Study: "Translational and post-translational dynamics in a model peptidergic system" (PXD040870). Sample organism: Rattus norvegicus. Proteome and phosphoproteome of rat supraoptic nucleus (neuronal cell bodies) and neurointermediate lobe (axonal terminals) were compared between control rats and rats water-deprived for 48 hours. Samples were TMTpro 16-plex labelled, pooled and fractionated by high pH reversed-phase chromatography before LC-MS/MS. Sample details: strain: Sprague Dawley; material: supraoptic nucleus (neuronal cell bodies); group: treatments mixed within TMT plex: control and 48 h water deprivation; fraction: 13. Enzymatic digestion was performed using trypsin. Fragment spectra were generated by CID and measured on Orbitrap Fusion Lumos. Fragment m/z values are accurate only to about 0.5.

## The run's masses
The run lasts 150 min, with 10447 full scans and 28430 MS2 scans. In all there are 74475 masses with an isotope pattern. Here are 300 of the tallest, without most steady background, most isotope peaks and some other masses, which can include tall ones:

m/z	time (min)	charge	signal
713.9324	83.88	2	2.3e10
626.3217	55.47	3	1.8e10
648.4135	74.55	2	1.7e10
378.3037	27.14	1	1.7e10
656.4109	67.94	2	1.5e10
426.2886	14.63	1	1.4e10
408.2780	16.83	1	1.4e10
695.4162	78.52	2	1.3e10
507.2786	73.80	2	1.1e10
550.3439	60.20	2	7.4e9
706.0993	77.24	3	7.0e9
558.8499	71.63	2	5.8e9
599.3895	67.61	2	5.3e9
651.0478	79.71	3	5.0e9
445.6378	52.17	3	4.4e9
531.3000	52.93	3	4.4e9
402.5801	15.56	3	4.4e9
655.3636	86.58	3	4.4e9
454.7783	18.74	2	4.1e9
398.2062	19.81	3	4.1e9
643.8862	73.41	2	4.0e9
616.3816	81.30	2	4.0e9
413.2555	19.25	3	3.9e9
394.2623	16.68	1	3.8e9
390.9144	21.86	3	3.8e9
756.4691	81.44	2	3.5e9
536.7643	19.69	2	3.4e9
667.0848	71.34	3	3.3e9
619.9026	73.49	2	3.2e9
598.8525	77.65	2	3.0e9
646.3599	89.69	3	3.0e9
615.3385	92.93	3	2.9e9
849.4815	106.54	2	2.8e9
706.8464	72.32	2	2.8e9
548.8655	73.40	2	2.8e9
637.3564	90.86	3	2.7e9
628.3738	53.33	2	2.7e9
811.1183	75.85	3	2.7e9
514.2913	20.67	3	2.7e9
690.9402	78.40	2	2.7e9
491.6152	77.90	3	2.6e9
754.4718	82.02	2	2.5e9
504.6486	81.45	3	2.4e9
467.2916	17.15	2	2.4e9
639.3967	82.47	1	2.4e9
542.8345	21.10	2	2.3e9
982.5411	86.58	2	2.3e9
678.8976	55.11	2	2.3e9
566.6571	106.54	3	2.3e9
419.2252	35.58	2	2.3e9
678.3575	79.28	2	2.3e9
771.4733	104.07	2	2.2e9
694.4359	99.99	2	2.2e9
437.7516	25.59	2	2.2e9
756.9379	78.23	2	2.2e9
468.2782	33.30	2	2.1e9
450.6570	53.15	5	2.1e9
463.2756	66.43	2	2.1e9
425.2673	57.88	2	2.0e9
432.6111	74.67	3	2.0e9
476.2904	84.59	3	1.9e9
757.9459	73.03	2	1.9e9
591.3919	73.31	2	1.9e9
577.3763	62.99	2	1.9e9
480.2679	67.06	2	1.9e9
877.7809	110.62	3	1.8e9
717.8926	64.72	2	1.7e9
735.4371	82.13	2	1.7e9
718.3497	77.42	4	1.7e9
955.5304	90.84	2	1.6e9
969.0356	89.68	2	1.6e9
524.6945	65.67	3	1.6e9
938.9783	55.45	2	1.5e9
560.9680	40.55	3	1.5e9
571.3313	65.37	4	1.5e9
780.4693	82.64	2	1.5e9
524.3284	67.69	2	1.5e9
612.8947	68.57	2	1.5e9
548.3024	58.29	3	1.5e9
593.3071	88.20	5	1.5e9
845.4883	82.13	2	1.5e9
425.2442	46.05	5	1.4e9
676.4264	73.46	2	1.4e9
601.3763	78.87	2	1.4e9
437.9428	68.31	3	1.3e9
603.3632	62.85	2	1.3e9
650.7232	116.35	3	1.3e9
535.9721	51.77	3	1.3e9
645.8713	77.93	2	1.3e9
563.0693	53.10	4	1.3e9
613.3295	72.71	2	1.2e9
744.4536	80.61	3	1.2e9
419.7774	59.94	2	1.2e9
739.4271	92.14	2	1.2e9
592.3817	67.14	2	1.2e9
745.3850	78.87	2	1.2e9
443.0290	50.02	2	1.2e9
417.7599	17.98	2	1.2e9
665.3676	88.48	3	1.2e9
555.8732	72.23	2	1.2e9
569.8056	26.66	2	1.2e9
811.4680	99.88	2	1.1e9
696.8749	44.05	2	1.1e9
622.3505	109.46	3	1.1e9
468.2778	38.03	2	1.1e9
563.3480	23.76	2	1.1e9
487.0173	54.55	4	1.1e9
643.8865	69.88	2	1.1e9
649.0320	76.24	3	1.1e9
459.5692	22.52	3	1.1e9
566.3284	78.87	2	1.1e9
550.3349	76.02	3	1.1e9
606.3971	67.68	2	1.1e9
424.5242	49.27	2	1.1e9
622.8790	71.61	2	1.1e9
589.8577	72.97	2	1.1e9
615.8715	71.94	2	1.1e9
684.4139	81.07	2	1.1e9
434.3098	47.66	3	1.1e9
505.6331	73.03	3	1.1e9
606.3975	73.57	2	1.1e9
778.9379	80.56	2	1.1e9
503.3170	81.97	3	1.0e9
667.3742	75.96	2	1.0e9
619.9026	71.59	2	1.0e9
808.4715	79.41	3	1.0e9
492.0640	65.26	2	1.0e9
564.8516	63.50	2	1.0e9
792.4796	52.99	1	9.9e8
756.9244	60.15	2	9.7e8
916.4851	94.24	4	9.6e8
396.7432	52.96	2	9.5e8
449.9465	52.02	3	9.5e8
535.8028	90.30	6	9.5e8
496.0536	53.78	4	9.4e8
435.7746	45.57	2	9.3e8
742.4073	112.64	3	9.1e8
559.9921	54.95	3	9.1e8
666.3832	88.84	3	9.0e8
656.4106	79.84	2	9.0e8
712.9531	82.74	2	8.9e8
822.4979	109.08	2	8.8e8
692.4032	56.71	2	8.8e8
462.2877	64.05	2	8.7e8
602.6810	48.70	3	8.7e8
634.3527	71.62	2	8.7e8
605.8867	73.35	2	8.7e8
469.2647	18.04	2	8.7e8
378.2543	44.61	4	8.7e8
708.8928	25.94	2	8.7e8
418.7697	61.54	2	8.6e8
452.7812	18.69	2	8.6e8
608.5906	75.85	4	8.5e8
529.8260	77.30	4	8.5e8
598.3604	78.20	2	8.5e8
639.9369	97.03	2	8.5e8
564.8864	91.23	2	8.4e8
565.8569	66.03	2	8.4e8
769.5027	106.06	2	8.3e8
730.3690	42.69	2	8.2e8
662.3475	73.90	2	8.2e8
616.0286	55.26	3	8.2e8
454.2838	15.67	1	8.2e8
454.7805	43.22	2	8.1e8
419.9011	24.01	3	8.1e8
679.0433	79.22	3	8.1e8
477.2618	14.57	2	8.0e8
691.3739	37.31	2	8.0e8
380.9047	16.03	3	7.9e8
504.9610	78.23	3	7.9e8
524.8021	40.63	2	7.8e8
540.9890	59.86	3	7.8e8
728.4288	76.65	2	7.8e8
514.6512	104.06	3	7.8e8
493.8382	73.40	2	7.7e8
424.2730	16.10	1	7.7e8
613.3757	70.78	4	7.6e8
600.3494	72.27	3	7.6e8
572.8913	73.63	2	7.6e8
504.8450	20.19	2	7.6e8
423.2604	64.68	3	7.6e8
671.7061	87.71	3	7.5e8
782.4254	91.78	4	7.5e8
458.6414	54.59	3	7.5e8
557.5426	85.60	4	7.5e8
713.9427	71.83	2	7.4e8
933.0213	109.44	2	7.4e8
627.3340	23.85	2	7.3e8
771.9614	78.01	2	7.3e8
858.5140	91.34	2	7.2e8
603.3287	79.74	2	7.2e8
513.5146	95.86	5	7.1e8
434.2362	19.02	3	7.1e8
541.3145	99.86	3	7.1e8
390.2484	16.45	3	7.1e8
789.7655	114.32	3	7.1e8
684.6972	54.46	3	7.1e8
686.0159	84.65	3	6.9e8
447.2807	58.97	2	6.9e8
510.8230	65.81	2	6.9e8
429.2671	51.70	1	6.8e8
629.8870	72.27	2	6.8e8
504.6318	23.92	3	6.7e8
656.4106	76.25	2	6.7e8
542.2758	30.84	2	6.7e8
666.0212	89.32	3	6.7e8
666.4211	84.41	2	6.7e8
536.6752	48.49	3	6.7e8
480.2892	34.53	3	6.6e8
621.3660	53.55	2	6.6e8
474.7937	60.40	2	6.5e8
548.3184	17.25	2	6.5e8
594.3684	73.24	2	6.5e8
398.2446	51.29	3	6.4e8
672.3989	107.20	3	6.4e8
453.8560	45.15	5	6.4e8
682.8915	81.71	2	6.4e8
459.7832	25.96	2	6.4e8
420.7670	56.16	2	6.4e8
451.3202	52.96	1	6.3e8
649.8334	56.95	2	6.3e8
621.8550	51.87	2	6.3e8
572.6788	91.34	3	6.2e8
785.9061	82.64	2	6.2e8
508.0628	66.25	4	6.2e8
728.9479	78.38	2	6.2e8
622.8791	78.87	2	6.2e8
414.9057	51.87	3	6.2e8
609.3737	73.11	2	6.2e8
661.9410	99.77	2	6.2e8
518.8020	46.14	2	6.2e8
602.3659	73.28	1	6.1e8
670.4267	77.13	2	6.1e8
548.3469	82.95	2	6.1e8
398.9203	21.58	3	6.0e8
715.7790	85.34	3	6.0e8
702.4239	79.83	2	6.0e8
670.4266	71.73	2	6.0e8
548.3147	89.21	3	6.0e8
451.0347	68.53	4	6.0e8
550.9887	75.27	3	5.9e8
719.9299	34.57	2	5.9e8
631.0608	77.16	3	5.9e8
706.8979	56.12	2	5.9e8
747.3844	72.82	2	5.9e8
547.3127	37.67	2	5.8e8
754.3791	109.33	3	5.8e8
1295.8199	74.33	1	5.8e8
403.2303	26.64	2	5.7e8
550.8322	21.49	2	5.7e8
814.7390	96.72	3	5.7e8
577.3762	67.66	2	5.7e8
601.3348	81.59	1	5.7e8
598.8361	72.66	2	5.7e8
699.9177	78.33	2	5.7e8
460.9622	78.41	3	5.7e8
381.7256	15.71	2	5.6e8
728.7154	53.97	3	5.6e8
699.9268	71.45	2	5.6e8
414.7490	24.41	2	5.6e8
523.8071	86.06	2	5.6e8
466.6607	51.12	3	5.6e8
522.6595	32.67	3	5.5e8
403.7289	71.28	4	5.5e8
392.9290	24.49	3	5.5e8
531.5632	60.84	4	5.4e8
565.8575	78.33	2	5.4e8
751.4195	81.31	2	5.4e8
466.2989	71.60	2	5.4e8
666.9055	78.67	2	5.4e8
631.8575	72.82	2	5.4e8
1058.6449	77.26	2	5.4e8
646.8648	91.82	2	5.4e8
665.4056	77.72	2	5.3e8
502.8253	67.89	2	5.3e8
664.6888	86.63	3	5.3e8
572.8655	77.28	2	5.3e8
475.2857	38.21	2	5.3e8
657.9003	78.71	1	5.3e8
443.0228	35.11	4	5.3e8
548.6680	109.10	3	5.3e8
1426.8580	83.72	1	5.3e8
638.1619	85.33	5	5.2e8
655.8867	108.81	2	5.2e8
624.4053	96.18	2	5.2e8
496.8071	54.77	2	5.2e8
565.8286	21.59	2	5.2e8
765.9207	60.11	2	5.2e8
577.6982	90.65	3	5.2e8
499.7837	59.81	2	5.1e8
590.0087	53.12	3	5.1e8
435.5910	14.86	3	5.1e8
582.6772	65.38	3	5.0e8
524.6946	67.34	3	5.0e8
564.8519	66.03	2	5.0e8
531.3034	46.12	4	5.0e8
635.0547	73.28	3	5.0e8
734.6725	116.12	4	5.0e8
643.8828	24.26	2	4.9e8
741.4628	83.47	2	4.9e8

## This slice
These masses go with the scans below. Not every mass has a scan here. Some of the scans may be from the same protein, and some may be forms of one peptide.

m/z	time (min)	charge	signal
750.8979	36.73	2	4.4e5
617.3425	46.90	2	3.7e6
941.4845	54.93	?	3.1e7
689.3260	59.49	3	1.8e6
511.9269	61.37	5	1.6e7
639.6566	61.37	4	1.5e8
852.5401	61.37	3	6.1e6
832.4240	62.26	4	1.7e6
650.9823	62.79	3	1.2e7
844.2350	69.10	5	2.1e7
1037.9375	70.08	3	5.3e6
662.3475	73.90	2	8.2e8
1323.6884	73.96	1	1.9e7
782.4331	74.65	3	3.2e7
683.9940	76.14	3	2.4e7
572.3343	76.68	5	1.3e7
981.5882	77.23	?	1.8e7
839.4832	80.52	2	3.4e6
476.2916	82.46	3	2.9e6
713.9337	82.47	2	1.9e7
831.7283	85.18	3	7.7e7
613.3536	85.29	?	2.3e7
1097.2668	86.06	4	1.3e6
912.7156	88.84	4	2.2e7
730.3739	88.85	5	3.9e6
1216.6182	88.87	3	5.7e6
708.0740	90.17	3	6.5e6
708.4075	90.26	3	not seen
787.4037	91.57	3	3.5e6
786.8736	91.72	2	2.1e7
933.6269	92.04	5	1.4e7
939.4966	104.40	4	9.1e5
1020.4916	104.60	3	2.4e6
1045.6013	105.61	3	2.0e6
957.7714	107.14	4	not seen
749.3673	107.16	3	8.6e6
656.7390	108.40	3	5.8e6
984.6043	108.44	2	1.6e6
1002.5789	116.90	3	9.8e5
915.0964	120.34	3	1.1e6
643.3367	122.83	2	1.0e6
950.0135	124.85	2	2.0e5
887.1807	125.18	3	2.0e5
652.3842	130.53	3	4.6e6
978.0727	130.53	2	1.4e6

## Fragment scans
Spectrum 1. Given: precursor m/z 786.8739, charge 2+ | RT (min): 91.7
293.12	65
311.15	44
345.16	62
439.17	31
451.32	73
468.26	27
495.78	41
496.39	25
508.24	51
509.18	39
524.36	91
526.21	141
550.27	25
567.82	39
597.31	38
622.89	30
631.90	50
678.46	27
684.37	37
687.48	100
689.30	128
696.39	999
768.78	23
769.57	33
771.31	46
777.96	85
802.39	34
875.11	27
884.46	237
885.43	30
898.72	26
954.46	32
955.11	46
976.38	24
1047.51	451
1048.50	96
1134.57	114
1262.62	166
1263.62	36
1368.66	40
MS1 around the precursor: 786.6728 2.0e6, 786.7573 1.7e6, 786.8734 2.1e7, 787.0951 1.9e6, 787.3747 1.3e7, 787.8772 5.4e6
Marked peaks: y2-H2O = 293.12, y2 = 311.15, y3 = 439.17, b1 = 468.26, y4-H2O = 508.24, y4 = 526.21, b2 = 597.31, b3 = 684.37, y5 = 689.30, b4 = 771.31, precursor-H2O^2 = 777.96, y6 = 802.39, b5 = 884.46, b5 M+1 = 885.43, y8 = 976.38, b6 = 1047.51, b6 M+1 = 1048.50, b7 = 1134.57, b8 = 1262.62, b8 M+1 = 1263.62
ID: (+304.21)-YESSLYSQEY
Assignment confidence: confident, 99%
From: Microtubule-associated protein 1B (Map1b, P15205)

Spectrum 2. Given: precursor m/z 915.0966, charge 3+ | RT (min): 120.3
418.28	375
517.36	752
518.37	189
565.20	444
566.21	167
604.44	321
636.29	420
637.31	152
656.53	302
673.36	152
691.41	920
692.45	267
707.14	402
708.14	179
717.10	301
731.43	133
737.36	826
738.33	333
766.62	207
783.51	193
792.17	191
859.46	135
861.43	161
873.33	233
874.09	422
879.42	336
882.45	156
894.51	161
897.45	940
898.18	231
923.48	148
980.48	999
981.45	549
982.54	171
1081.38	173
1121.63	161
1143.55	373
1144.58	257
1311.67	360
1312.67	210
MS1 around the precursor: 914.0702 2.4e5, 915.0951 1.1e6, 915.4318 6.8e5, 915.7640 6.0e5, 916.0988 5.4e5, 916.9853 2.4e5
Marked peaks: b1 = 418.28, b2 = 517.36, b2 M+1 = 518.37, y4 = 565.20, y4 M+1 = 566.21, b3 = 604.44, y5 = 636.29, y5 M+1 = 637.31, b4-H2O = 673.36, b4 = 691.41, b4 M+1 = 692.45, b10^2 = 707.14, y12^2 = 717.10, y6 = 737.36, y6 M+1 = 738.33, y13^2 = 766.62, b12-H2O^2 = 792.17, b13^2 = 882.45, y7 = 923.48, y8 = 980.48, y8 M+1 = 981.45, y9 = 1143.55, y9 M+1 = 1144.58, b9 = 1311.67, b9 M+1 = 1312.67
ID: (+304.21)-LVSSPC(+57.02)C(+47.98)IVTSTYGWTANM(+15.99)ER
Assignment confidence: fairly confident, 85%
From: Heat shock protein HSP 90-beta (Hsp90ab1, P34058)

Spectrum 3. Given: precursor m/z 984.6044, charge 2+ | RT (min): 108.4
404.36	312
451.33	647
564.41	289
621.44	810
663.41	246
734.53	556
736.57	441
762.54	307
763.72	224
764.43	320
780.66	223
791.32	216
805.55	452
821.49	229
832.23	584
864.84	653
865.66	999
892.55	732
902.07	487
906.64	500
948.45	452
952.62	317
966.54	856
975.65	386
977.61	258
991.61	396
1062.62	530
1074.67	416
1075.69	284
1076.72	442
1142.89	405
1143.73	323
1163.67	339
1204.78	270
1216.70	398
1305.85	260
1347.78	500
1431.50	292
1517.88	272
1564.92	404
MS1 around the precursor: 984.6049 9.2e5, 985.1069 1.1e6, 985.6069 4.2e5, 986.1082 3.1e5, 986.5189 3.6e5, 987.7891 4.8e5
Marked peaks: b1 = 404.36, y1 = 451.33, y2 = 564.41, y3 = 621.44, b4 = 663.41, y4 = 734.53, b5 = 764.43, y5 = 805.55, b6 = 821.49, b7 = 892.55, y6 = 906.64, precursor-H2O^2 = 975.65, y7 = 977.61, b8 = 991.61, b9 = 1062.62, y8 = 1076.72, b10 = 1163.67, y10 = 1204.78, b11-H2O = 1216.70, y11 = 1305.85, b12 = 1347.78, b14 = 1517.88, y14 = 1564.92
ID: (+304.21)-VSATTGAVATALGLK(+304.21)
Assignment confidence: confident, 99%
From: Sideroflexin-3 (Sfxn3, Q9JHY2)

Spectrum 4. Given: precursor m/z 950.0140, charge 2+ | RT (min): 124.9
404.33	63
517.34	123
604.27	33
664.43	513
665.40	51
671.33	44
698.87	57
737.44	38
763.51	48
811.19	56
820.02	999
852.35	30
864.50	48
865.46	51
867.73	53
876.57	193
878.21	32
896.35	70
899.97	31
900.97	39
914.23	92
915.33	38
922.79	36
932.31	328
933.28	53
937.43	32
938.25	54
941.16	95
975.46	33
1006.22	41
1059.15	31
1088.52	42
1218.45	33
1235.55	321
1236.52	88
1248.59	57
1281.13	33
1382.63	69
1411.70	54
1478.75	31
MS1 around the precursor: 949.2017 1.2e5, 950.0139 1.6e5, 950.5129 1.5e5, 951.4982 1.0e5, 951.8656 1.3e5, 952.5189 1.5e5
Marked peaks: b1 = 404.33, b2 = 517.34, b3 = 664.43, b3 M+1 = 665.40, precursor-H2O^2 = 941.16, y11-NH3 = 1218.45, y11 = 1235.55, y11 M+1 = 1236.52, b9 = 1248.59, y12 = 1382.63, b10 = 1411.70, y13-NH3 = 1478.75
ID: (+304.21)-VLFPGNSTQYNILE
Assignment confidence: fairly confident, 90%
From: Microtubule-associated protein 1B (Map1b, P15205)

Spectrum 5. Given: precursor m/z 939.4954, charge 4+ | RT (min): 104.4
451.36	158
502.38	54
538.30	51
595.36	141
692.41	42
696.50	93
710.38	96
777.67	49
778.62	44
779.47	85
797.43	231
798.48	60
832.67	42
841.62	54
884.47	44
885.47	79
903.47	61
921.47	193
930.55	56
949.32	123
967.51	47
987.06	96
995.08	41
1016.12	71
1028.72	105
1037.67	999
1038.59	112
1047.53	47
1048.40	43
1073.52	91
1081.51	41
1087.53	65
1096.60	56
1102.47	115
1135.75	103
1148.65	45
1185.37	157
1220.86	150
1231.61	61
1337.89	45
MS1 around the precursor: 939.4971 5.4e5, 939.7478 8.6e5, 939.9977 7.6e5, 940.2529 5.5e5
Marked peaks: y1 = 451.36, y2 = 538.30, y3 = 595.36, y4-H2O = 692.41, b9^2 = 696.50, y4 = 710.38, y5-H2O = 779.47, y5 = 797.43, y5 M+1 = 798.48, y14^2 = 841.62, b5 = 884.47, y7 = 967.51, b12-H2O^2 = 1028.72, b12^2 = 1037.67, b6 = 1047.53, y8 = 1081.51, b14^2 = 1135.75, b15^2 = 1185.37, b16^2 = 1220.86, b18^2 = 1337.89
ID: (+304.21)-YESSLYSQEYSK(+304.21)PVVASFNGLSDGSK(+304.21)
Assignment confidence: confident, 99%
From: Microtubule-associated protein 1B (Map1b, P15205)

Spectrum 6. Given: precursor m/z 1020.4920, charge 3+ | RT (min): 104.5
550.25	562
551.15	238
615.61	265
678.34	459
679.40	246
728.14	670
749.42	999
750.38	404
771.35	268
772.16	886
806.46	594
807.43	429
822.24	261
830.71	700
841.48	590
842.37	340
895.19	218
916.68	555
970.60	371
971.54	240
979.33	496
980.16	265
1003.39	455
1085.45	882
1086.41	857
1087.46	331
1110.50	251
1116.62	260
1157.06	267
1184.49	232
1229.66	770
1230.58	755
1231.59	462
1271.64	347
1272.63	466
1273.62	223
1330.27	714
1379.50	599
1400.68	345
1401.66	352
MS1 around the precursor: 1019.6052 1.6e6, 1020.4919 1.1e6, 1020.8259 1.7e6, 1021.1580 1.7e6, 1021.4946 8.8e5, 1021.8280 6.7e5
Marked peaks: y4 = 550.25, y4 M+1 = 551.15, b9^2 = 615.61, y5 = 678.34, y5 M+1 = 679.40, b4 = 749.42, b12-H2O^2 = 772.16, b5 = 806.46, b13^2 = 830.71, y6 = 841.48, y6 M+1 = 842.37, b14^2 = 895.19, y7 = 970.60, y7 M+1 = 971.54, y8 = 1085.45, b18^2 = 1110.50, y9 = 1184.49, b9 = 1229.66, y10 = 1271.64, y11 = 1400.68, y11 M+1 = 1401.66
ID: (+304.21)-SQTQGPPDNPSFVESVDEYQFVER
Assignment confidence: confident, 99%
From: Large ribosomal subunit protein mL49 (Mrpl49, A0A8I6AG94)

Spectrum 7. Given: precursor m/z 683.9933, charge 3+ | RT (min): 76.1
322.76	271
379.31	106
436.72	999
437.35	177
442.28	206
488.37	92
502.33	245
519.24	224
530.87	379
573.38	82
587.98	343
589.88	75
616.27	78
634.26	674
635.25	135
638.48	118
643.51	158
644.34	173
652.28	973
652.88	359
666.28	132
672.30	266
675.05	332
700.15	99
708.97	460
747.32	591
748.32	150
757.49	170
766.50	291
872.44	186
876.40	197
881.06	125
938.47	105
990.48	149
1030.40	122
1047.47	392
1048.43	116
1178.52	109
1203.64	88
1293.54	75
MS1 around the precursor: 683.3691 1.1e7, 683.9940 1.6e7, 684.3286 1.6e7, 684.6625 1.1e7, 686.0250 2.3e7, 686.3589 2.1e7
Marked peaks: b3^2 = 322.76, b4^2 = 379.31, b5^2 = 436.72, b1 = 442.28, b6^2 = 502.33, y4 = 519.24, b7^2 = 530.87, b2 = 573.38, b8^2 = 587.98, y10^2 = 589.88, y5 = 634.26, y5 M+1 = 635.25, y11-H2O^2 = 638.48, b9-H2O^2 = 643.51, b3 = 644.34, b9^2 = 652.28, b10^2 = 708.97, y6 = 747.32, y6 M+1 = 748.32, b4 or b11-H2O^2 = 757.49, b11^2 = 766.50, b5 = 872.44, y7 = 876.40, b13^2 = 881.06, b14^2 = 938.47, y8 = 990.48, y9-NH3 = 1030.40, y9 = 1047.47, y9 M+1 = 1048.43, y10 = 1178.52, y11 = 1293.54
ID: (+304.21)-HMALDMGNEIDTQN(+0.98)R
Assignment confidence: fairly confident, 85%
Also possible: (+304.21)-HMALDMGNEIDTQ(+0.98)NR, doubtful, 10%
From: Synaptosomal-associated protein 25 (Snap25, P60881)

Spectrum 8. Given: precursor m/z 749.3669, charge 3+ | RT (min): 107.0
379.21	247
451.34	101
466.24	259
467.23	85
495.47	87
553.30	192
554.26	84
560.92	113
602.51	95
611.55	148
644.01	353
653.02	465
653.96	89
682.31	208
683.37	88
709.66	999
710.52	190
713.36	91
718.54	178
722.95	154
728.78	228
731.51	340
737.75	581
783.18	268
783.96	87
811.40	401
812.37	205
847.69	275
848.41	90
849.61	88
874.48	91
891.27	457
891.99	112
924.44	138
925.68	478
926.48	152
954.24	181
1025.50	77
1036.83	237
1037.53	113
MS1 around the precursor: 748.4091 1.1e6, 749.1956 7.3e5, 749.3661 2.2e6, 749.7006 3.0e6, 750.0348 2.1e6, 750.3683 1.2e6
Marked peaks: y3 = 379.21, y4 = 466.24, y4 M+1 = 467.23, y5 = 553.30, y5 M+1 = 554.26, b8-H2O^2 = 602.51, b8^2 = 611.55, b9-H2O^2 = 653.02, y6 = 682.31, y6 M+1 = 683.37, b10-H2O^2 = 709.66, b10^2 = 718.54, b11^2 = 783.18, y7 = 811.40, y7 M+1 = 812.37, b12^2 = 847.69, b5 = 874.48, b13^2 = 891.27, y8 = 924.44, b14-H2O^2 = 925.68, y9 = 1025.50, b16^2 = 1036.83
ID: (+304.21)-TPEEIDMTTLEESSGFR
Assignment confidence: fairly confident, 90%
From: Ras-specific guanine nucleotide-releasing factor 1 (Rasgrf1, P28818)

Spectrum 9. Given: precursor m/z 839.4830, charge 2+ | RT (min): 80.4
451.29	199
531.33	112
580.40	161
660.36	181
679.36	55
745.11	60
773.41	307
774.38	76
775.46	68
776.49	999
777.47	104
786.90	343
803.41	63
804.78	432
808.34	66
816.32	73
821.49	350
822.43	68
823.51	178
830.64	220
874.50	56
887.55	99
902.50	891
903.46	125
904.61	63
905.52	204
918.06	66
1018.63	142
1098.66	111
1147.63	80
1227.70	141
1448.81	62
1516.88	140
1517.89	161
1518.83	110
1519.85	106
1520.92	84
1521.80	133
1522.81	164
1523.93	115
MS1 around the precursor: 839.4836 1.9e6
Marked peaks: y1 = 451.29, b2 = 531.33, y2 = 580.40, b3 = 660.36, y3 = 679.36, b4 = 773.41, b4 M+1 = 774.38, y4 = 776.49, y4 M+1 = 777.47, precursor-H2O^2 = 830.64, a5 = 874.50, y5-H2O = 887.55, b5 = 902.50, b5 M+1 = 903.46, y5 = 905.52, y6 = 1018.63, b7 = 1098.66, y7 = 1147.63, b8 = 1227.70
ID: (+304.21)-PEELEPVEK(+304.21)
Assignment confidence: confident, 99%
From: Microtubule-associated protein 1B (Map1b, P15205)

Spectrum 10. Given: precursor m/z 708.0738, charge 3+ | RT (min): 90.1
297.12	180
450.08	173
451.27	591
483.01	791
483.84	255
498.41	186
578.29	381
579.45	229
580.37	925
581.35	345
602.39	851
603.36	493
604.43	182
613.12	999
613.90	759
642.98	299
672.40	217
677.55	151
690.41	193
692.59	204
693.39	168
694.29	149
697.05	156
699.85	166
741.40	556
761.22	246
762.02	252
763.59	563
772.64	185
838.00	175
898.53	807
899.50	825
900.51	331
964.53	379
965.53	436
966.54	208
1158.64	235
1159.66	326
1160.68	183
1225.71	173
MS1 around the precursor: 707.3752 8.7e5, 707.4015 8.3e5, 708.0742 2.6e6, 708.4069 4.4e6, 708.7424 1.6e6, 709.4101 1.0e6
Marked peaks: y1 = 451.27, y6^2 = 483.01, b7^2 = 498.41, y2 = 580.37, y2 M+1 = 581.35, b3 = 602.39, y8^2 = 613.12, y3 = 693.39, y11^2 = 761.22, b6 = 898.53, y6 = 964.53, b8 = 1158.64
ID: (+304.21)-SPIPAQPYPSSLEK(+304.21)
Assignment confidence: confident, 99%
From: RBR-type E3 ubiquitin transferase (Rnf31, E9PU29)

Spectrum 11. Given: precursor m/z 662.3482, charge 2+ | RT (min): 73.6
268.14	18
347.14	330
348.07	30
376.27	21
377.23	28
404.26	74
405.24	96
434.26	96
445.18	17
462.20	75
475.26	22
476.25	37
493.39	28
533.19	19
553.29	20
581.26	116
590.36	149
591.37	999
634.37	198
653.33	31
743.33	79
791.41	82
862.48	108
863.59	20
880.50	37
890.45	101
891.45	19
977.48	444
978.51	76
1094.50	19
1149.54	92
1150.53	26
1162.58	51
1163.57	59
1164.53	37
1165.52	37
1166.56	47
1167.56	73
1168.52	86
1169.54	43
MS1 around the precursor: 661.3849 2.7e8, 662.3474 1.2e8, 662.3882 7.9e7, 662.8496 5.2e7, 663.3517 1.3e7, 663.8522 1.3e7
Marked peaks: y3 = 347.14, b1 = 434.26, y4-NH3 = 445.18, y4 = 462.20, y5 = 533.19, a2 = 553.29, b2 = 581.26, precursor-H2O^2 = 653.33, y7 = 743.33, b4 = 791.41, b5 = 862.48, b5 M+1 = 863.59, y8 = 890.45, y8 M+1 = 891.45, b6 = 977.48, b6 M+1 = 978.51, b8 = 1149.54, b8 M+1 = 1150.53
ID: (+304.21)-EFPIAN(+0.98)GDR
Assignment confidence: confident, 99%
From: Carbonic anhydrase 2 (Ca2, P27139)

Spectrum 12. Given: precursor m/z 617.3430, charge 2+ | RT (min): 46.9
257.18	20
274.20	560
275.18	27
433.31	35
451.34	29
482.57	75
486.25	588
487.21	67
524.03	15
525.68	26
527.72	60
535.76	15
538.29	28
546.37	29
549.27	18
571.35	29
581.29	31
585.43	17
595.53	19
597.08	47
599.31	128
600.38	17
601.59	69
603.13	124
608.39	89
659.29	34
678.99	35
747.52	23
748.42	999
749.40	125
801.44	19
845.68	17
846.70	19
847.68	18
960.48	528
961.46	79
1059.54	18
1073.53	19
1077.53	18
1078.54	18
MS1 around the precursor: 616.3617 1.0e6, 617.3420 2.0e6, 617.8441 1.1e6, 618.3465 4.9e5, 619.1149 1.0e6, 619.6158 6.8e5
Marked peaks: y2 = 274.20, b1 = 433.31, y4 = 486.25, y4 M+1 = 487.21, b2 = 546.37, precursor-H2O^2 = 608.39, b4 = 748.42, b4 M+1 = 749.40, b6 = 960.48, b6 M+1 = 961.46, b7 = 1059.54
ID: (+304.21)-QISDPDVR
Assignment confidence: confident, 99%
From: Plexin-A3 (Plxna3, D3ZPX4)

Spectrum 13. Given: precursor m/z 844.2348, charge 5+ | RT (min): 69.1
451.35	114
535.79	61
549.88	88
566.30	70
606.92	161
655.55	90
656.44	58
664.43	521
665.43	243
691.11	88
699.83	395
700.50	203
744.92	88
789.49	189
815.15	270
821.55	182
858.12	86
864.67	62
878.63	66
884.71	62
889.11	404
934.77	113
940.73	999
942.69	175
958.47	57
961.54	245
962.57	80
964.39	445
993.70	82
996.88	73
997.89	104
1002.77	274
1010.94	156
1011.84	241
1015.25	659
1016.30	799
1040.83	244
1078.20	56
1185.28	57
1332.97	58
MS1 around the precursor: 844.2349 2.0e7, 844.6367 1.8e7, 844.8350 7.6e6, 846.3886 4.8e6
Marked peaks: y1 = 451.35, b7^2 = 549.88, y2 = 566.30, b8^2 = 606.92, b9^2 = 664.43, b10^2 or y7^2 = 699.83, b4 = 789.49, y9^2 or y14^3 = 821.55, y15^3 = 864.67, b13^2 = 878.63, y17^3 or b20^3 = 940.73, b6 = 961.54, b6 M+1 = 962.57, y18^3 = 964.39, b15^2 = 993.70, y19^3 = 1002.77, y20^3 = 1040.83, b24^3 = 1185.28
ID: (+304.21)-QNLEGDHNDAPMETEASK(+304.21)NEGK(+304.21)EDVDK(+304.21)
Assignment confidence: confident, 99%
From: Heat shock 70 kDa protein 4L (Hspa4l, F7F2F3)

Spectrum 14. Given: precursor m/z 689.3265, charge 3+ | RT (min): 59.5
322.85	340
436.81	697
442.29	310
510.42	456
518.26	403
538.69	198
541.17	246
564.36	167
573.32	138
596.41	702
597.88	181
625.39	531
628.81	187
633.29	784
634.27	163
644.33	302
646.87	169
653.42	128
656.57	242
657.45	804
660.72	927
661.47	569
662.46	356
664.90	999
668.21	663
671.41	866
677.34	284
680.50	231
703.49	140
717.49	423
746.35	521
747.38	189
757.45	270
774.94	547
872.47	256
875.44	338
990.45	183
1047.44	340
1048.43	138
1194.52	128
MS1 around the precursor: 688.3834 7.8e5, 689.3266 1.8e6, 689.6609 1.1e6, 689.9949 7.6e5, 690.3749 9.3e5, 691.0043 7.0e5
Relative to scan 7, this peptide measures about 16.00 Da heavier. The peaks in common include scan 7's b1, b2, b3, b3^2, b5, b5^2, y8 and y9. Shifted by that mass, divided by the ion's charge: that scan's b6^2 to 510.42, b7^2 to 538.69, b8^2 to 596.41, b9^2 to 660.72, b11^2 to 774.94.
Marked peaks: b3^2 = 322.85, b5^2 = 436.81, b1 = 442.29, b6^2 = 510.42, y4 = 518.26, b7^2 = 538.69, b2 = 573.32, b8^2 = 596.41, y10^2 = 597.88, y5 = 633.29, y5 M+1 = 634.27, b3 = 644.33, b9^2 = 660.72, b10^2 = 717.49, y6 = 746.35, b4 = 757.45, b11^2 = 774.94, b5 = 872.47, y7 = 875.44, y8 = 990.45, y9 = 1047.44, y9 M+1 = 1048.43, y10 = 1194.52
ID: (+304.21)-HMALDM(+15.99)GN(+0.98)EIDTQNR
Assignment confidence: confident, 99%
From: Synaptosomal-associated protein 25 (Snap25, P60881)

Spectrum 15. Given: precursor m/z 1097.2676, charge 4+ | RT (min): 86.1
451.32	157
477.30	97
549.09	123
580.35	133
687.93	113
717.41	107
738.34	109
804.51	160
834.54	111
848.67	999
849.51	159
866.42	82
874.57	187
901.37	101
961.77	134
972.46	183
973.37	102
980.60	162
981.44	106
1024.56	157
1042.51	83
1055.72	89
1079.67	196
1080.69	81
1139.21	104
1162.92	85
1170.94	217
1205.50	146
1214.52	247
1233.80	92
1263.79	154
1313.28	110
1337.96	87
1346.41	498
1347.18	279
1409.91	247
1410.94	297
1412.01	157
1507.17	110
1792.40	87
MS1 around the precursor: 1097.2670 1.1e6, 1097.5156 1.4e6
Marked peaks: y1 = 451.32, b2 = 477.30, y2 = 580.35, y8^2 = 687.93, y3 = 717.41, b4 = 738.34, y4 = 804.51, b9^2 = 848.67, y11^2 = 874.57, b5 = 901.37, b11^2 = 961.77, b6 = 972.46, b6 M+1 = 973.37, y13^2 = 980.60, b13^2 = 1055.72, y15-H2O^2 or y6-NH3 = 1079.67, y16^2 = 1139.21, y24^3 = 1162.92, b15^2 = 1170.94, b16^2 = 1214.52, y20^2 = 1346.41, b21^2 = 1507.17
ID: (+304.21)-GDFNYAYQK(+304.21)PESTTESPDEEDYDYESHEK(+304.21)
Assignment confidence: confident, 99%
From: Microtubule-associated protein 1B (Map1b, P15205)

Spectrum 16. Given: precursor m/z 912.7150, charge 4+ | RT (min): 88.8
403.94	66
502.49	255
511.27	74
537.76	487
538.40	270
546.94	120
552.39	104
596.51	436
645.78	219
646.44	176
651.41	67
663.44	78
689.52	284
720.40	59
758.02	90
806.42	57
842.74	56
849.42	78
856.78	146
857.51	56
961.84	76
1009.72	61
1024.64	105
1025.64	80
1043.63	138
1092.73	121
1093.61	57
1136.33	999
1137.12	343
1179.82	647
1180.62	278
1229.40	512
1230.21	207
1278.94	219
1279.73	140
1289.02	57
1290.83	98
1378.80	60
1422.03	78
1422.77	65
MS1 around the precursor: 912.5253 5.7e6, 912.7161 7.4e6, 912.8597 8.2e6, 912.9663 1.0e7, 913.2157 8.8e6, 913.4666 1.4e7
Marked peaks: y4^2 = 403.94, b9^2 = 546.94, b10^2 = 596.51, b4 = 663.44, b12^2 = 689.52, b5 = 720.40, y18^3 = 758.02, y4 = 806.42, b6 = 849.42, b16-H2O^2 = 857.51, y15^2 = 1009.72, b9 = 1092.73, b9 M+1 = 1093.61, y18^2 = 1136.33, y19^2 = 1179.82, y20^2 = 1229.40, y21^2 = 1278.94, b11 = 1290.83, b26^2 = 1422.03
ID: (+304.21)-ASAEGEATAVVSPGVTQAVVEEHC(+57.02)ASPEEK(+304.21)
Assignment confidence: fairly confident, 90%
From: Microtubule-associated protein 1B (Map1b, P15205)

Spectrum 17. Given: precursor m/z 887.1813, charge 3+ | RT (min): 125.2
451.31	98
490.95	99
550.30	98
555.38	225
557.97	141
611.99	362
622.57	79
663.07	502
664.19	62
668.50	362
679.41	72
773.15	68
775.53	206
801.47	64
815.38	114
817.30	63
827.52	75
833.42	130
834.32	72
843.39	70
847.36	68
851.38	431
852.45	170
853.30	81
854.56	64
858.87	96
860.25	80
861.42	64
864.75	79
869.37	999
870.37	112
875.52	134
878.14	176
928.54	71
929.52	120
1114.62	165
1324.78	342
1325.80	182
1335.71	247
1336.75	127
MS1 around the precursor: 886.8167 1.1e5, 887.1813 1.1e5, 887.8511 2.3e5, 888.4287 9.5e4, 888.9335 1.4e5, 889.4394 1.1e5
Marked peaks: y1 = 451.31, b6^2 = 490.95, y2 = 550.30, b7^2 = 555.38, y7^2 = 557.97, b8^2 = 611.99, y9^2 = 663.07, b9^2 = 668.50, b3 = 679.41, y4 = 775.53, b13-H2O^2 = 869.37, y7 = 1114.62, y9 = 1324.78, y9 M+1 = 1325.80, b9 = 1335.71, b9 M+1 = 1336.75
ID: (+304.21)-M(+15.99)NLSDVELIPLPLEPQVK(+304.21)
Assignment confidence: fairly confident, 90%
From: Phosphatidylinositol 3-kinase catalytic subunit type 3 (Pik3c3, O88763)

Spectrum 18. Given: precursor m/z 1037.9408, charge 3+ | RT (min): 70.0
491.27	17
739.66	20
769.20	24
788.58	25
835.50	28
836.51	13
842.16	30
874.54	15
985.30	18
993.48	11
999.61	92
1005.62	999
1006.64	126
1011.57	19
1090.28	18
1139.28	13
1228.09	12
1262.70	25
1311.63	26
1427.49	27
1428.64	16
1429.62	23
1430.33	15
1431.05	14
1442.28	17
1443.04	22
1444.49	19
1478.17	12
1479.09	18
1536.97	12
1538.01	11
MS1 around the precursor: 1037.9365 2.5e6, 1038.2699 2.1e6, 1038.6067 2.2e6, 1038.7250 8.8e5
Marked peaks: b8-H3PO4^2 = 739.66, y9^2 = 769.20, y5 = 835.50, y5 M+1 = 836.51, y15-H3PO4^3 = 842.16, precursor-H3PO4^3 = 1005.62, y15-H3PO4^2 = 1262.70, y15^2 = 1311.63, y9 = 1536.97, y9 M+1 = 1538.01
ID: (+304.21)-ADS(+79.97)RESLK(+304.21)PATK(+304.21)PLSSK(+304.21)
Assignment confidence: doubtful, 30%
Also possible: (+304.21)-ADSRES(+79.97)LK(+304.21)PATK(+304.21)PLSSK(+304.21), doubtful, 25%
From: Microtubule-associated protein 1B (Map1b, P15205), if the peptide is right

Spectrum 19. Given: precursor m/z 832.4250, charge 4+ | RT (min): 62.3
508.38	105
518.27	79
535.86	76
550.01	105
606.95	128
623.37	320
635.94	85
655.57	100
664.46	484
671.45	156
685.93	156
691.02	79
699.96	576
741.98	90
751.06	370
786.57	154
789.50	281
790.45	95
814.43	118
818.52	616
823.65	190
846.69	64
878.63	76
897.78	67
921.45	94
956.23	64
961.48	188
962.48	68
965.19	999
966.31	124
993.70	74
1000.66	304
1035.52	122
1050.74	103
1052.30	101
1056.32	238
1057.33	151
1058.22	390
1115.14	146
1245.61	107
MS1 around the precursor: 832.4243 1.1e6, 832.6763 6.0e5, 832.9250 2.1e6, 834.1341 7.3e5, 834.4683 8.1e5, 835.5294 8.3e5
Relative to scan 13, this peptide measures about 890.47 Da lighter. Recurring here: that scan's b4, b6, b7^2, b8^2, b9^2, b13^2 and b15^2.
Marked peaks: y2 = 508.38, b7^2 = 550.01, b8^2 = 606.95, y6^2 = 635.94, b9^2 = 664.46, y7^2 = 671.45, b10^2 = 699.96, y9^2 = 786.57, b4 = 789.50, b4 M+1 = 790.45, a5 = 818.52, b13^2 = 878.63, b19^3 = 897.78, y12-H2O^2 = 956.23, b6 = 961.48, b6 M+1 = 962.48, y12^2 = 965.19, b15^2 = 993.70, y13^2 = 1000.66, y14^2 = 1058.22, y15^2 = 1115.14
ID: (+304.21)-QNLEGDHNDAPMETEASK(+304.21)NEGK(+304.21)
Assignment confidence: confident, 99%
From: Heat shock 70 kDa protein 4L (Hspa4l, F7F2F3)

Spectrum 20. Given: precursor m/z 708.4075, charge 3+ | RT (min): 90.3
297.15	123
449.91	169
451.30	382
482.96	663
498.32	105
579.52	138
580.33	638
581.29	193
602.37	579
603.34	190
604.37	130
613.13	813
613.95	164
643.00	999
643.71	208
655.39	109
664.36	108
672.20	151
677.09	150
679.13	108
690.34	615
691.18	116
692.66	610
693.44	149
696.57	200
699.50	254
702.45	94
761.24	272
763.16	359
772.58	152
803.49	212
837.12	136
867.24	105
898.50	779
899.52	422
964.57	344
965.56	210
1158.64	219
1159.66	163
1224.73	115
Marked peaks: b6^2 = 449.91, y1 = 451.30, y6^2 = 482.96, b7^2 = 498.32, y2 = 580.33, y2 M+1 = 581.29, b3 = 602.37, b3 M+1 = 603.34, y8^2 = 613.13, b10^2 = 672.20, y9^2 = 677.09, y3 = 693.44, b4 = 699.50, y11^2 = 761.24, b12-H2O^2 = 763.16, b6 = 898.50, b6 M+1 = 899.52, y6 = 964.57, y6 M+1 = 965.56, b8 = 1158.64, b8 M+1 = 1159.66, y8 = 1224.73
ID: (+304.21)-SPIPAQPYPSSLEK(+304.21) with an M+1 precursor
Assignment confidence: confident, 99%
From: RBR-type E3 ubiquitin transferase (Rnf31, E9PU29)

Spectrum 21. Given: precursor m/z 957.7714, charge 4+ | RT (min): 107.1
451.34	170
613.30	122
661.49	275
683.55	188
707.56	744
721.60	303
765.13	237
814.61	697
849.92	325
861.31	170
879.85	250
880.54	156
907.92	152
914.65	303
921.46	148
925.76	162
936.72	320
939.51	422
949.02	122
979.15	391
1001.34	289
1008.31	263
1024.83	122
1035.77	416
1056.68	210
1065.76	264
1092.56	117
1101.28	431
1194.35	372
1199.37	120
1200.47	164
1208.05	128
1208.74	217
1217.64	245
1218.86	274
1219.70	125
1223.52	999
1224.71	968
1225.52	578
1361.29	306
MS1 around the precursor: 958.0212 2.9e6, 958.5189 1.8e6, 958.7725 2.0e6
Marked peaks: y1 = 451.34, b5^2 = 613.30, y3 = 661.49, y9^2 = 707.56, b7^2 = 721.60, y10^2 = 765.13, b9^2 or y11^2 = 814.61, b10^2 = 849.92, y12^2 = 879.85, b11^2 = 914.65, y13^2 or a3 = 936.72, y6-H2O = 939.51, b12^2 = 979.15, y14^2 = 1001.34, b13^2 = 1035.77, y15-H2O^2 or b22^3 = 1056.68, y15^2 = 1065.76, y16^2 or b14^2 = 1101.28, y18^2 = 1194.35, b16-H2O^2 = 1199.37, b16^2 = 1208.05
ID: (+304.21)-K(+304.21)LNFNSEGEAEELMVDNWRPAQPLK(+304.21)
Assignment confidence: confident, 99%
From: Carbonic anhydrase 2 (Ca2, P27139)

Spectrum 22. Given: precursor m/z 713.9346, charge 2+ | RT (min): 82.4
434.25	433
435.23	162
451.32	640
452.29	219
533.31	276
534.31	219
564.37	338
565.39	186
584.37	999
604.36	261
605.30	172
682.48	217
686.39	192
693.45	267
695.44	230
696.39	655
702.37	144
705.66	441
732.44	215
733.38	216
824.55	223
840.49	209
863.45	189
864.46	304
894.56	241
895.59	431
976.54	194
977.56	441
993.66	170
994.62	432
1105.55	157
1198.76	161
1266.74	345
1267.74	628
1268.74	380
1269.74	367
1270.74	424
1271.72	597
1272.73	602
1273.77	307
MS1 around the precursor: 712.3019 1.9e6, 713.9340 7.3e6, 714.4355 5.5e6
Marked peaks: b1 = 434.25, b1 M+1 = 435.23, y1 = 451.32, y1 M+1 = 452.29, b2 = 533.31, y2 = 564.37, b3 = 604.36, y3 = 695.44, b4 = 732.44, b5 = 863.45, y5 = 894.56, b6 = 976.54, y6 = 993.66
ID: (+304.21)-EVAQMLK(+304.21)
Assignment confidence: confident, 99%
From: Tensin 1 (Tns1, A0A8I6AQ89)

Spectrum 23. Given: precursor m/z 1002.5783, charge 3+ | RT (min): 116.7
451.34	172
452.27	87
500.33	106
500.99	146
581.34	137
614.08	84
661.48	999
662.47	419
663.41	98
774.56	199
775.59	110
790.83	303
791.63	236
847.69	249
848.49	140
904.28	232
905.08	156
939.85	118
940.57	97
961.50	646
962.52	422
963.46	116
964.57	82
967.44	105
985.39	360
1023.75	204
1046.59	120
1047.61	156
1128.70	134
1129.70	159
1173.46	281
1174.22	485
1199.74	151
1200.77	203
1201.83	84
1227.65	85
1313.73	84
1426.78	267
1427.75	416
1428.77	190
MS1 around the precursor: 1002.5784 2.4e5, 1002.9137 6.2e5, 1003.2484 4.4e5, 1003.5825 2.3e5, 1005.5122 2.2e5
Marked peaks: y1 = 451.34, y6^2 = 500.33, b10^2 = 614.08, y3 = 661.48, y3 M+1 = 662.47, y4 = 774.56, y4 M+1 = 775.59, y12^2 or b14^2 = 790.83, b16^2 = 904.28, b17^2 = 939.85, b7 = 961.50, b7 M+1 = 962.52, y7 = 1128.70, b21^2 = 1173.46, y8 = 1199.74, b11 = 1313.73, b12 = 1426.78
ID: (+304.21)-SSAGPQEPPASLPGLIAEPQLPLK(+304.21)
Assignment confidence: fairly confident, 90%
From: Tensin 1 (Tns1, A0A8I6AQ89)

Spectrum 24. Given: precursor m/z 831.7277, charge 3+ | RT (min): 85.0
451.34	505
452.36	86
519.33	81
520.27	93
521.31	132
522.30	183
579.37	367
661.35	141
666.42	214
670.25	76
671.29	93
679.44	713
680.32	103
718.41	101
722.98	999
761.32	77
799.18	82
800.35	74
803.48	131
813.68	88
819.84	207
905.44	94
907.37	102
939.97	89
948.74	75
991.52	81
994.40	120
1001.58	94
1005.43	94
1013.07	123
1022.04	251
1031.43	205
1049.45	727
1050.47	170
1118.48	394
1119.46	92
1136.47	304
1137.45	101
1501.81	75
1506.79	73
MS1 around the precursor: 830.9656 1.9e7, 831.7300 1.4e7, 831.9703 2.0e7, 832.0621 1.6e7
Marked peaks: y1 = 451.34, y1 M+1 = 452.36, b2 = 521.31, y2 = 522.30, y3 = 579.37, y4 = 666.42, b3-NH3 or y11-NH3^2 = 671.29, y11^2 = 679.44, y12^2 = 722.98, precursor-H3PO4^3 = 799.18, b14-H2O^2 = 905.44, b15-H2O^2 = 948.74, b17-H2O^2 = 1013.07, b17^2 = 1022.04, b6-H2O = 1031.43, b6 = 1049.45, b6 M+1 = 1050.47, b7-H2O = 1118.48, b7-H2O M+1 = 1119.46, b7 = 1136.47, b7 M+1 = 1137.45
ID: (+304.21)-ESS(+79.97)PTYSPGFSDSTSGAK(+304.21)
Assignment confidence: leaning, 80%
From: Microtubule-associated protein 1B (Map1b, P15205), if the peptide is right

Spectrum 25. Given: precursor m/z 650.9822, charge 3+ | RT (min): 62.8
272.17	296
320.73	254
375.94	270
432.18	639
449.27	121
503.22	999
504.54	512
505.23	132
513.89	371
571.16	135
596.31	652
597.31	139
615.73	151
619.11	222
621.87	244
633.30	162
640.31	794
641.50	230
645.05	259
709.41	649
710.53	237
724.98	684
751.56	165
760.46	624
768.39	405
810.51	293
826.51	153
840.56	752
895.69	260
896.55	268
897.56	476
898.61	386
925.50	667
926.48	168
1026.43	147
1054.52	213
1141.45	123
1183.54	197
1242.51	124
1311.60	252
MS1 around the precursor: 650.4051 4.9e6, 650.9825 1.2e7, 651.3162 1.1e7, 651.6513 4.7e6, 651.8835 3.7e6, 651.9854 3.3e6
Marked peaks: y2 = 272.17, y5^2 = 320.73, y3 = 432.18, b2 = 449.27, y4 = 503.22, y8^2 = 513.89, y9^2 = 571.16, b3 = 596.31, b3 M+1 = 597.31, y10^2 = 621.87, y5 = 640.31, y5 M+1 = 641.50, precursor-H2O^3 = 645.05, b4 = 709.41, b4 M+1 = 710.53, b10^2 = 724.98, b11^2 = 760.46, y6 = 768.39, b5 = 810.51, b12^2 = 840.56, y7 or a6 = 897.56, b6 = 925.50, b6 M+1 = 926.48, y8 = 1026.43, b7 = 1054.52, y9 = 1141.45, b8 = 1183.54, y10 = 1242.51, b9 = 1311.60
ID: (+304.21)-GSFITDEEQHAC(+57.02)PR
Assignment confidence: confident, 99%
From: Alpha-methylacyl-CoA racemase (Amacr, P70473)

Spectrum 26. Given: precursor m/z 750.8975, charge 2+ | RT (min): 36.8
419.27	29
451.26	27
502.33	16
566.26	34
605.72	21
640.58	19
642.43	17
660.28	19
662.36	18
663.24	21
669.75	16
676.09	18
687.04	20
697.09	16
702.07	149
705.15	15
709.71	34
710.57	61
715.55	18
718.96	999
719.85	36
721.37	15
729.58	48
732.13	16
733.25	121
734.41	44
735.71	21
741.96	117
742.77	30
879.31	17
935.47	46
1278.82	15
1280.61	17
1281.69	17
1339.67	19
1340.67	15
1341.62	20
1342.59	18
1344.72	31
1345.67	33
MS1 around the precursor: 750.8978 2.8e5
Marked peaks: y1 = 451.26, b2 = 566.26, b3 = 663.24, precursor-H2O^2 = 741.96, y5 = 935.47
ID: (+304.21)-M(+15.99)NPEEEK(+304.21)
Assignment confidence: doubtful, 35%
Also possible: (+304.21)-NM(+15.99)PEEEK(+304.21), doubtful, 25%

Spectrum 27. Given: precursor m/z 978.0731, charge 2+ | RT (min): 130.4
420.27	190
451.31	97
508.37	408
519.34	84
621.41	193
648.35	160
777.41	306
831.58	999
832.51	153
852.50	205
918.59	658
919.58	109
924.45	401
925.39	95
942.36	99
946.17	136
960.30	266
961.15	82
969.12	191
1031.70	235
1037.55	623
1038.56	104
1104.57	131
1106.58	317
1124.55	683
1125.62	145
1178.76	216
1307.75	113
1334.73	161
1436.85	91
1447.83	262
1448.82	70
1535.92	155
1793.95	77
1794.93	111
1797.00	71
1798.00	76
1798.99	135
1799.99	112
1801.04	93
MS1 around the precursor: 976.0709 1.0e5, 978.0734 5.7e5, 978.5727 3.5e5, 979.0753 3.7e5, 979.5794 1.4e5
Marked peaks: b1 = 420.27, y1 = 451.31, y2 = 508.37, b2 = 519.34, y3 = 621.41, b3 = 648.35, b4 = 777.41, y5 = 831.58, y5 M+1 = 832.51, y6 = 918.59, y6 M+1 = 919.58, b5 = 924.45, b5 M+1 = 925.39, precursor-H2O^2 = 969.12, y7 = 1031.70, b6 = 1037.55, b6 M+1 = 1038.56, b7-H2O = 1106.58, b7 = 1124.55, b7 M+1 = 1125.62, y8 = 1178.76, y9 = 1307.75, b9 = 1334.73, y10 = 1436.85, b10 = 1447.83, b10 M+1 = 1448.82, y11 = 1535.92
ID: (+304.21)-DVEEFLSPLLGK(+304.21)
Assignment confidence: confident, 99%
From: Large ribosomal subunit protein mL49 (Mrpl49, A0A8I6AG94)

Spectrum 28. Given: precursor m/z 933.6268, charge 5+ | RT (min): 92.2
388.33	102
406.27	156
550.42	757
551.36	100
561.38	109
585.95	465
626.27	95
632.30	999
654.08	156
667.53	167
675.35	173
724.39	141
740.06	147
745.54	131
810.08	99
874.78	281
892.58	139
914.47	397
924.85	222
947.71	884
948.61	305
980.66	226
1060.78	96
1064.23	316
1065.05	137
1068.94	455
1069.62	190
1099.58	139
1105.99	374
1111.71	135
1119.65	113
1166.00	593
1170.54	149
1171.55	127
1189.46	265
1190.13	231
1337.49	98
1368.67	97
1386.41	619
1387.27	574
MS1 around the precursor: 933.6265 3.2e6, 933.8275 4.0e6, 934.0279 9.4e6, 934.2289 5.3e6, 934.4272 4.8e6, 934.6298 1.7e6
Marked peaks: b1 = 406.27, b7^2 = 550.42, b8^2 = 585.95, b9^2 = 667.53, b4 = 675.35, y9^2 = 745.54, y10^2 = 810.08, precursor-H3PO4^5 = 914.47, b11^2 = 947.71, y13^2 = 980.66, b13^2 = 1060.78, y14^2 = 1064.23, y21^3 = 1068.94, b7 = 1099.58, y15-H2O^2 = 1119.65, y23^3 = 1166.00, b8 = 1170.54, b8 M+1 = 1171.55, y24^3 = 1189.46, y19^2 = 1337.49, y20^2 = 1386.41
ID: (+304.21)-TPGDFNYAYQK(+304.21)PESTTES(+79.97)PDEEDYDYESHEK(+304.21)
Assignment confidence: tentative, 55%
Also possible: (+304.21)-TPGDFNYAYQK(+304.21)PES(+79.97)TTESPDEEDYDYESHEK(+304.21), doubtful, 10%; (+304.21)-TPGDFNYAYQK(+304.21)PESTTESPDEEDYDYES(+79.97)HEK(+304.21), doubtful, 5%
From: Microtubule-associated protein 1B (Map1b, P15205), if the peptide is right

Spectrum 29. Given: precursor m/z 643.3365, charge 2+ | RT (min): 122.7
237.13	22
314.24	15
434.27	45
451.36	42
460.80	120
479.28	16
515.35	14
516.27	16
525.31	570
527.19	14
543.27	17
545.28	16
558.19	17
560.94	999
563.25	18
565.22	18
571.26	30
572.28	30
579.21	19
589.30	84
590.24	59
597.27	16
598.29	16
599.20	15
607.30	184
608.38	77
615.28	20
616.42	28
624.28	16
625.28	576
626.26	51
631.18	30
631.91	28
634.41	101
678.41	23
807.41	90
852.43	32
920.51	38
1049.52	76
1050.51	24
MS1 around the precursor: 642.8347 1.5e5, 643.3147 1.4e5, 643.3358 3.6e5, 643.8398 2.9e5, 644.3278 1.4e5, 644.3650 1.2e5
Marked peaks: y2 = 237.13, b1 = 434.27, precursor-H2O^2 = 634.41, b3 = 678.41, b4 = 807.41, y7 = 852.43, b5 = 920.51, b6 = 1049.52, b6 M+1 = 1050.51
ID: (+304.21)-EPFELEAF
Assignment confidence: fairly confident, 85%
From: Heat shock 70 kDa protein 4L (Hspa4l, F7F2F3)

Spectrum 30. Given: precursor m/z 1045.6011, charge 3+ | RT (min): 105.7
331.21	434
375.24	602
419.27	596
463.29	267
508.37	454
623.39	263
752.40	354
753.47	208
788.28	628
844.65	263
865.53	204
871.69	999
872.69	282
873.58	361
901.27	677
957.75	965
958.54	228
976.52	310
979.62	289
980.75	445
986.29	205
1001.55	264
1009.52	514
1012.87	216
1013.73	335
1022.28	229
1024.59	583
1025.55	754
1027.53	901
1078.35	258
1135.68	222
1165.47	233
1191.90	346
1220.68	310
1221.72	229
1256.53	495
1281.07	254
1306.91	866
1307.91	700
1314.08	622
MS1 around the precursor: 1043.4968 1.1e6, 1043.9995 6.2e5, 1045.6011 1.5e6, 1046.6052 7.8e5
Marked peaks: no ion series assigned
ID: not identified

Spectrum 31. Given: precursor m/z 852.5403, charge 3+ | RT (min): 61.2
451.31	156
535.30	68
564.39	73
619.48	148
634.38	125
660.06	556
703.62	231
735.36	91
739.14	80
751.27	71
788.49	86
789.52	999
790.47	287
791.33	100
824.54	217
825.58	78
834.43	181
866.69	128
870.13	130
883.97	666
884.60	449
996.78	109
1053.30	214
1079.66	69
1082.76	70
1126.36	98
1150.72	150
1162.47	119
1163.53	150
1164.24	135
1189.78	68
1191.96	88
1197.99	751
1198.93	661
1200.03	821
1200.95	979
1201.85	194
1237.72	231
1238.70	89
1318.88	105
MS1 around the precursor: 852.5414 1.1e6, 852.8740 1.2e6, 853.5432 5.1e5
Marked peaks: y1 = 451.31, y2 = 564.39, b7^2 = 619.48, y7^2 = 660.06, y8^2 = 703.62, y9^2 = 739.14, y5 = 789.52, y5 M+1 = 790.47, b2 = 824.54, b2 M+1 = 825.58, y12^2 = 866.69, b9^2 = 883.97, b12^2 = 996.78, b13^2 = 1053.30, b5 = 1079.66, y13^2 = 1082.76, b6 = 1150.72, b7 = 1237.72, b7 M+1 = 1238.70, y7 = 1318.88
ID: (+304.21)-SK(+304.21)PSAASPK(+304.21)PGALK(+304.21)
Assignment confidence: confident, 99%
From: Microtubule-associated protein 1B (Map1b, P15205)

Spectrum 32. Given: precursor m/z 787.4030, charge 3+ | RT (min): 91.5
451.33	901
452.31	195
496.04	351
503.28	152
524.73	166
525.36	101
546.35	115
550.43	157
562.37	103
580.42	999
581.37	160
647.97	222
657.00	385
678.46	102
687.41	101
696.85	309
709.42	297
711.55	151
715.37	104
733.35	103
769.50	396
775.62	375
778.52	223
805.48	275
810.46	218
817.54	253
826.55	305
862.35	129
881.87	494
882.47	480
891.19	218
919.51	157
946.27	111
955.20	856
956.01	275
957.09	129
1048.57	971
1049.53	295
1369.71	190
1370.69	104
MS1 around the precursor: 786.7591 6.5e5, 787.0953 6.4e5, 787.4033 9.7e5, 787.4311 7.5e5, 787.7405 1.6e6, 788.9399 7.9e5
Marked peaks: y1 = 451.33, y1 M+1 = 452.31, b2 = 546.35, y2-H2O = 562.37, y2 = 580.42, y2 M+1 = 581.37, y8-H2O^2 = 647.97, y8^2 = 657.00, a3 = 678.46, y3 = 709.42, b9^2 = 711.55, y10-H2O^2 = 769.50, b10^2 = 775.62, y10^2 = 778.52, b4 = 805.48, y4 = 810.46, b11-H2O^2 = 817.54, b11^2 = 826.55, b12-H2O^2 = 881.87, b12^2 = 891.19, b5 = 919.51, b6 = 1048.57, b6 M+1 = 1049.53
ID: (+304.21)-QLC(+57.02)VNEPFEETEEK(+304.21)
Assignment confidence: confident, 99%
From: Myotubularin related protein 10 (Mtmr10, G3V810)

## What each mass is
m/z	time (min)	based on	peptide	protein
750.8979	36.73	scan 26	(+304.21)-M(+15.99)NPEEEK(+304.21) (only a guess)	-
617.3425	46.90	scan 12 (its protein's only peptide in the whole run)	(+304.21)-QISDPDVR	Plxna3 (rests on one peptide)
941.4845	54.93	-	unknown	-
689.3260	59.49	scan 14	(+304.21)-HMALDM(+15.99)GN(+0.98)EIDTQNR	Snap25
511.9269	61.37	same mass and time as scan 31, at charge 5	(+304.21)-SK(+304.21)PSAASPK(+304.21)PGALK(+304.21)	Map1b
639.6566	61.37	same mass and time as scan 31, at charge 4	(+304.21)-SK(+304.21)PSAASPK(+304.21)PGALK(+304.21)	Map1b
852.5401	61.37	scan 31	(+304.21)-SK(+304.21)PSAASPK(+304.21)PGALK(+304.21)	Map1b
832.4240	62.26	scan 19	(+304.21)-QNLEGDHNDAPMETEASK(+304.21)NEGK(+304.21)	Hspa4l
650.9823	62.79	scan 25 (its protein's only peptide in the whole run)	(+304.21)-GSFITDEEQHAC(+57.02)PR	Amacr (rests on one peptide)
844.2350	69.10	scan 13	(+304.21)-QNLEGDHNDAPMETEASK(+304.21)NEGK(+304.21)EDVDK(+304.21)	Hspa4l
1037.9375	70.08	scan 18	(+304.21)-ADS(+79.97)RESLK(+304.21)PATK(+304.21)PLSSK(+304.21) (only a guess)	Map1b, if the peptide is right
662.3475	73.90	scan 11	(+304.21)-EFPIAN(+0.98)GDR	Ca2
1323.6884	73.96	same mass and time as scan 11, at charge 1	(+304.21)-EFPIAN(+0.98)GDR	Ca2
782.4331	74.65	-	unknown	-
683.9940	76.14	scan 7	(+304.21)-HMALDMGNEIDTQN(+0.98)R (site uncertain)	Snap25
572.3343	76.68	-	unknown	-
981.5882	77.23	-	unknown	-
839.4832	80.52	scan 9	(+304.21)-PEELEPVEK(+304.21)	Map1b
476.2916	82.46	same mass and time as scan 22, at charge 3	(+304.21)-EVAQMLK(+304.21)	Tns1
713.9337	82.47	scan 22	(+304.21)-EVAQMLK(+304.21)	Tns1
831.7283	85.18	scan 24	(+304.21)-ESS(+79.97)PTYSPGFSDSTSGAK(+304.21) (uncertain)	Map1b, if the peptide is right
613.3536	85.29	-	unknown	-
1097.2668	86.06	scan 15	(+304.21)-GDFNYAYQK(+304.21)PESTTESPDEEDYDYESHEK(+304.21)	Map1b
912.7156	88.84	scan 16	(+304.21)-ASAEGEATAVVSPGVTQAVVEEHC(+57.02)ASPEEK(+304.21)	Map1b
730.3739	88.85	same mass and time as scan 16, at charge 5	(+304.21)-ASAEGEATAVVSPGVTQAVVEEHC(+57.02)ASPEEK(+304.21)	Map1b
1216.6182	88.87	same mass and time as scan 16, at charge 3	(+304.21)-ASAEGEATAVVSPGVTQAVVEEHC(+57.02)ASPEEK(+304.21)	Map1b
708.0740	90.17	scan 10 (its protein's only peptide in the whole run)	(+304.21)-SPIPAQPYPSSLEK(+304.21)	Rnf31 (rests on one peptide)
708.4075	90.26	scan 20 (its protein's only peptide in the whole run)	(+304.21)-SPIPAQPYPSSLEK(+304.21) with an M+1 precursor	Rnf31 (rests on one peptide)
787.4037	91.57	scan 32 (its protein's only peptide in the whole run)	(+304.21)-QLC(+57.02)VNEPFEETEEK(+304.21)	Mtmr10 (rests on one peptide)
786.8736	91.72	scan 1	(+304.21)-YESSLYSQEY	Map1b
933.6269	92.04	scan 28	(+304.21)-TPGDFNYAYQK(+304.21)PESTTES(+79.97)PDEEDYDYESHEK(+304.21) (uncertain)	Map1b, if the peptide is right
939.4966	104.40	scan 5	(+304.21)-YESSLYSQEYSK(+304.21)PVVASFNGLSDGSK(+304.21)	Map1b
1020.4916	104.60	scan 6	(+304.21)-SQTQGPPDNPSFVESVDEYQFVER	Mrpl49
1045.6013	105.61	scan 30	unknown	-
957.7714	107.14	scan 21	(+304.21)-K(+304.21)LNFNSEGEAEELMVDNWRPAQPLK(+304.21)	Ca2
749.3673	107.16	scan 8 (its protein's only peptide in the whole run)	(+304.21)-TPEEIDMTTLEESSGFR	Rasgrf1 (rests on one peptide)
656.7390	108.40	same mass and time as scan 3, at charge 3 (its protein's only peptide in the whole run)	(+304.21)-VSATTGAVATALGLK(+304.21)	Sfxn3 (rests on one peptide)
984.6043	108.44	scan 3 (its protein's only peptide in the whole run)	(+304.21)-VSATTGAVATALGLK(+304.21)	Sfxn3 (rests on one peptide)
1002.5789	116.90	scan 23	(+304.21)-SSAGPQEPPASLPGLIAEPQLPLK(+304.21)	Tns1
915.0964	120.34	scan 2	(+304.21)-LVSSPC(+57.02)C(+47.98)IVTSTYGWTANM(+15.99)ER	Hsp90ab1
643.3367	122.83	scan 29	(+304.21)-EPFELEAF	Hspa4l
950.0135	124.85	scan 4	(+304.21)-VLFPGNSTQYNILE	Map1b
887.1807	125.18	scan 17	(+304.21)-M(+15.99)NLSDVELIPLPLEPQVK(+304.21)	Pik3c3
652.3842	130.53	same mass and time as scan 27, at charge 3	(+304.21)-DVEEFLSPLLGK(+304.21)	Mrpl49
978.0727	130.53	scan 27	(+304.21)-DVEEFLSPLLGK(+304.21)	Mrpl49

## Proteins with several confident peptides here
- Scans 1, 4, 5, 9, 15, 16 and 31: 7 peptides of Microtubule-associated protein 1B (Map1b, P15205). These scans cover residues 487-500, 902-910, 1159-1184, 1280-1309, 1859-1887 and 2258-2271 of its 2461 residues. Scans 18, 24 and 28 may belong here too.
- Scans 6 and 27: 2 peptides of Large ribosomal subunit protein mL49 (Mrpl49, A0A8I6AG94). These scans cover residues 154-177 and 250-261 of its 293 residues.
- Scans 11 and 21: 2 peptides of Carbonic anhydrase 2 (Ca2, P27139). These scans cover residues 19-27 and 227-251 of its 260 residues.
- Scans 13, 19 and 29: 3 peptides of Heat shock 70 kDa protein 4L (Hspa4l, F7F2F3). These scans cover residues 617-624 and 680-706 of its 1017 residues.
- Scans 22 and 23: 2 peptides of Tensin 1 (Tns1, A0A8I6AQ89). These scans cover residues 195-201 and 982-1005 of its 1876 residues.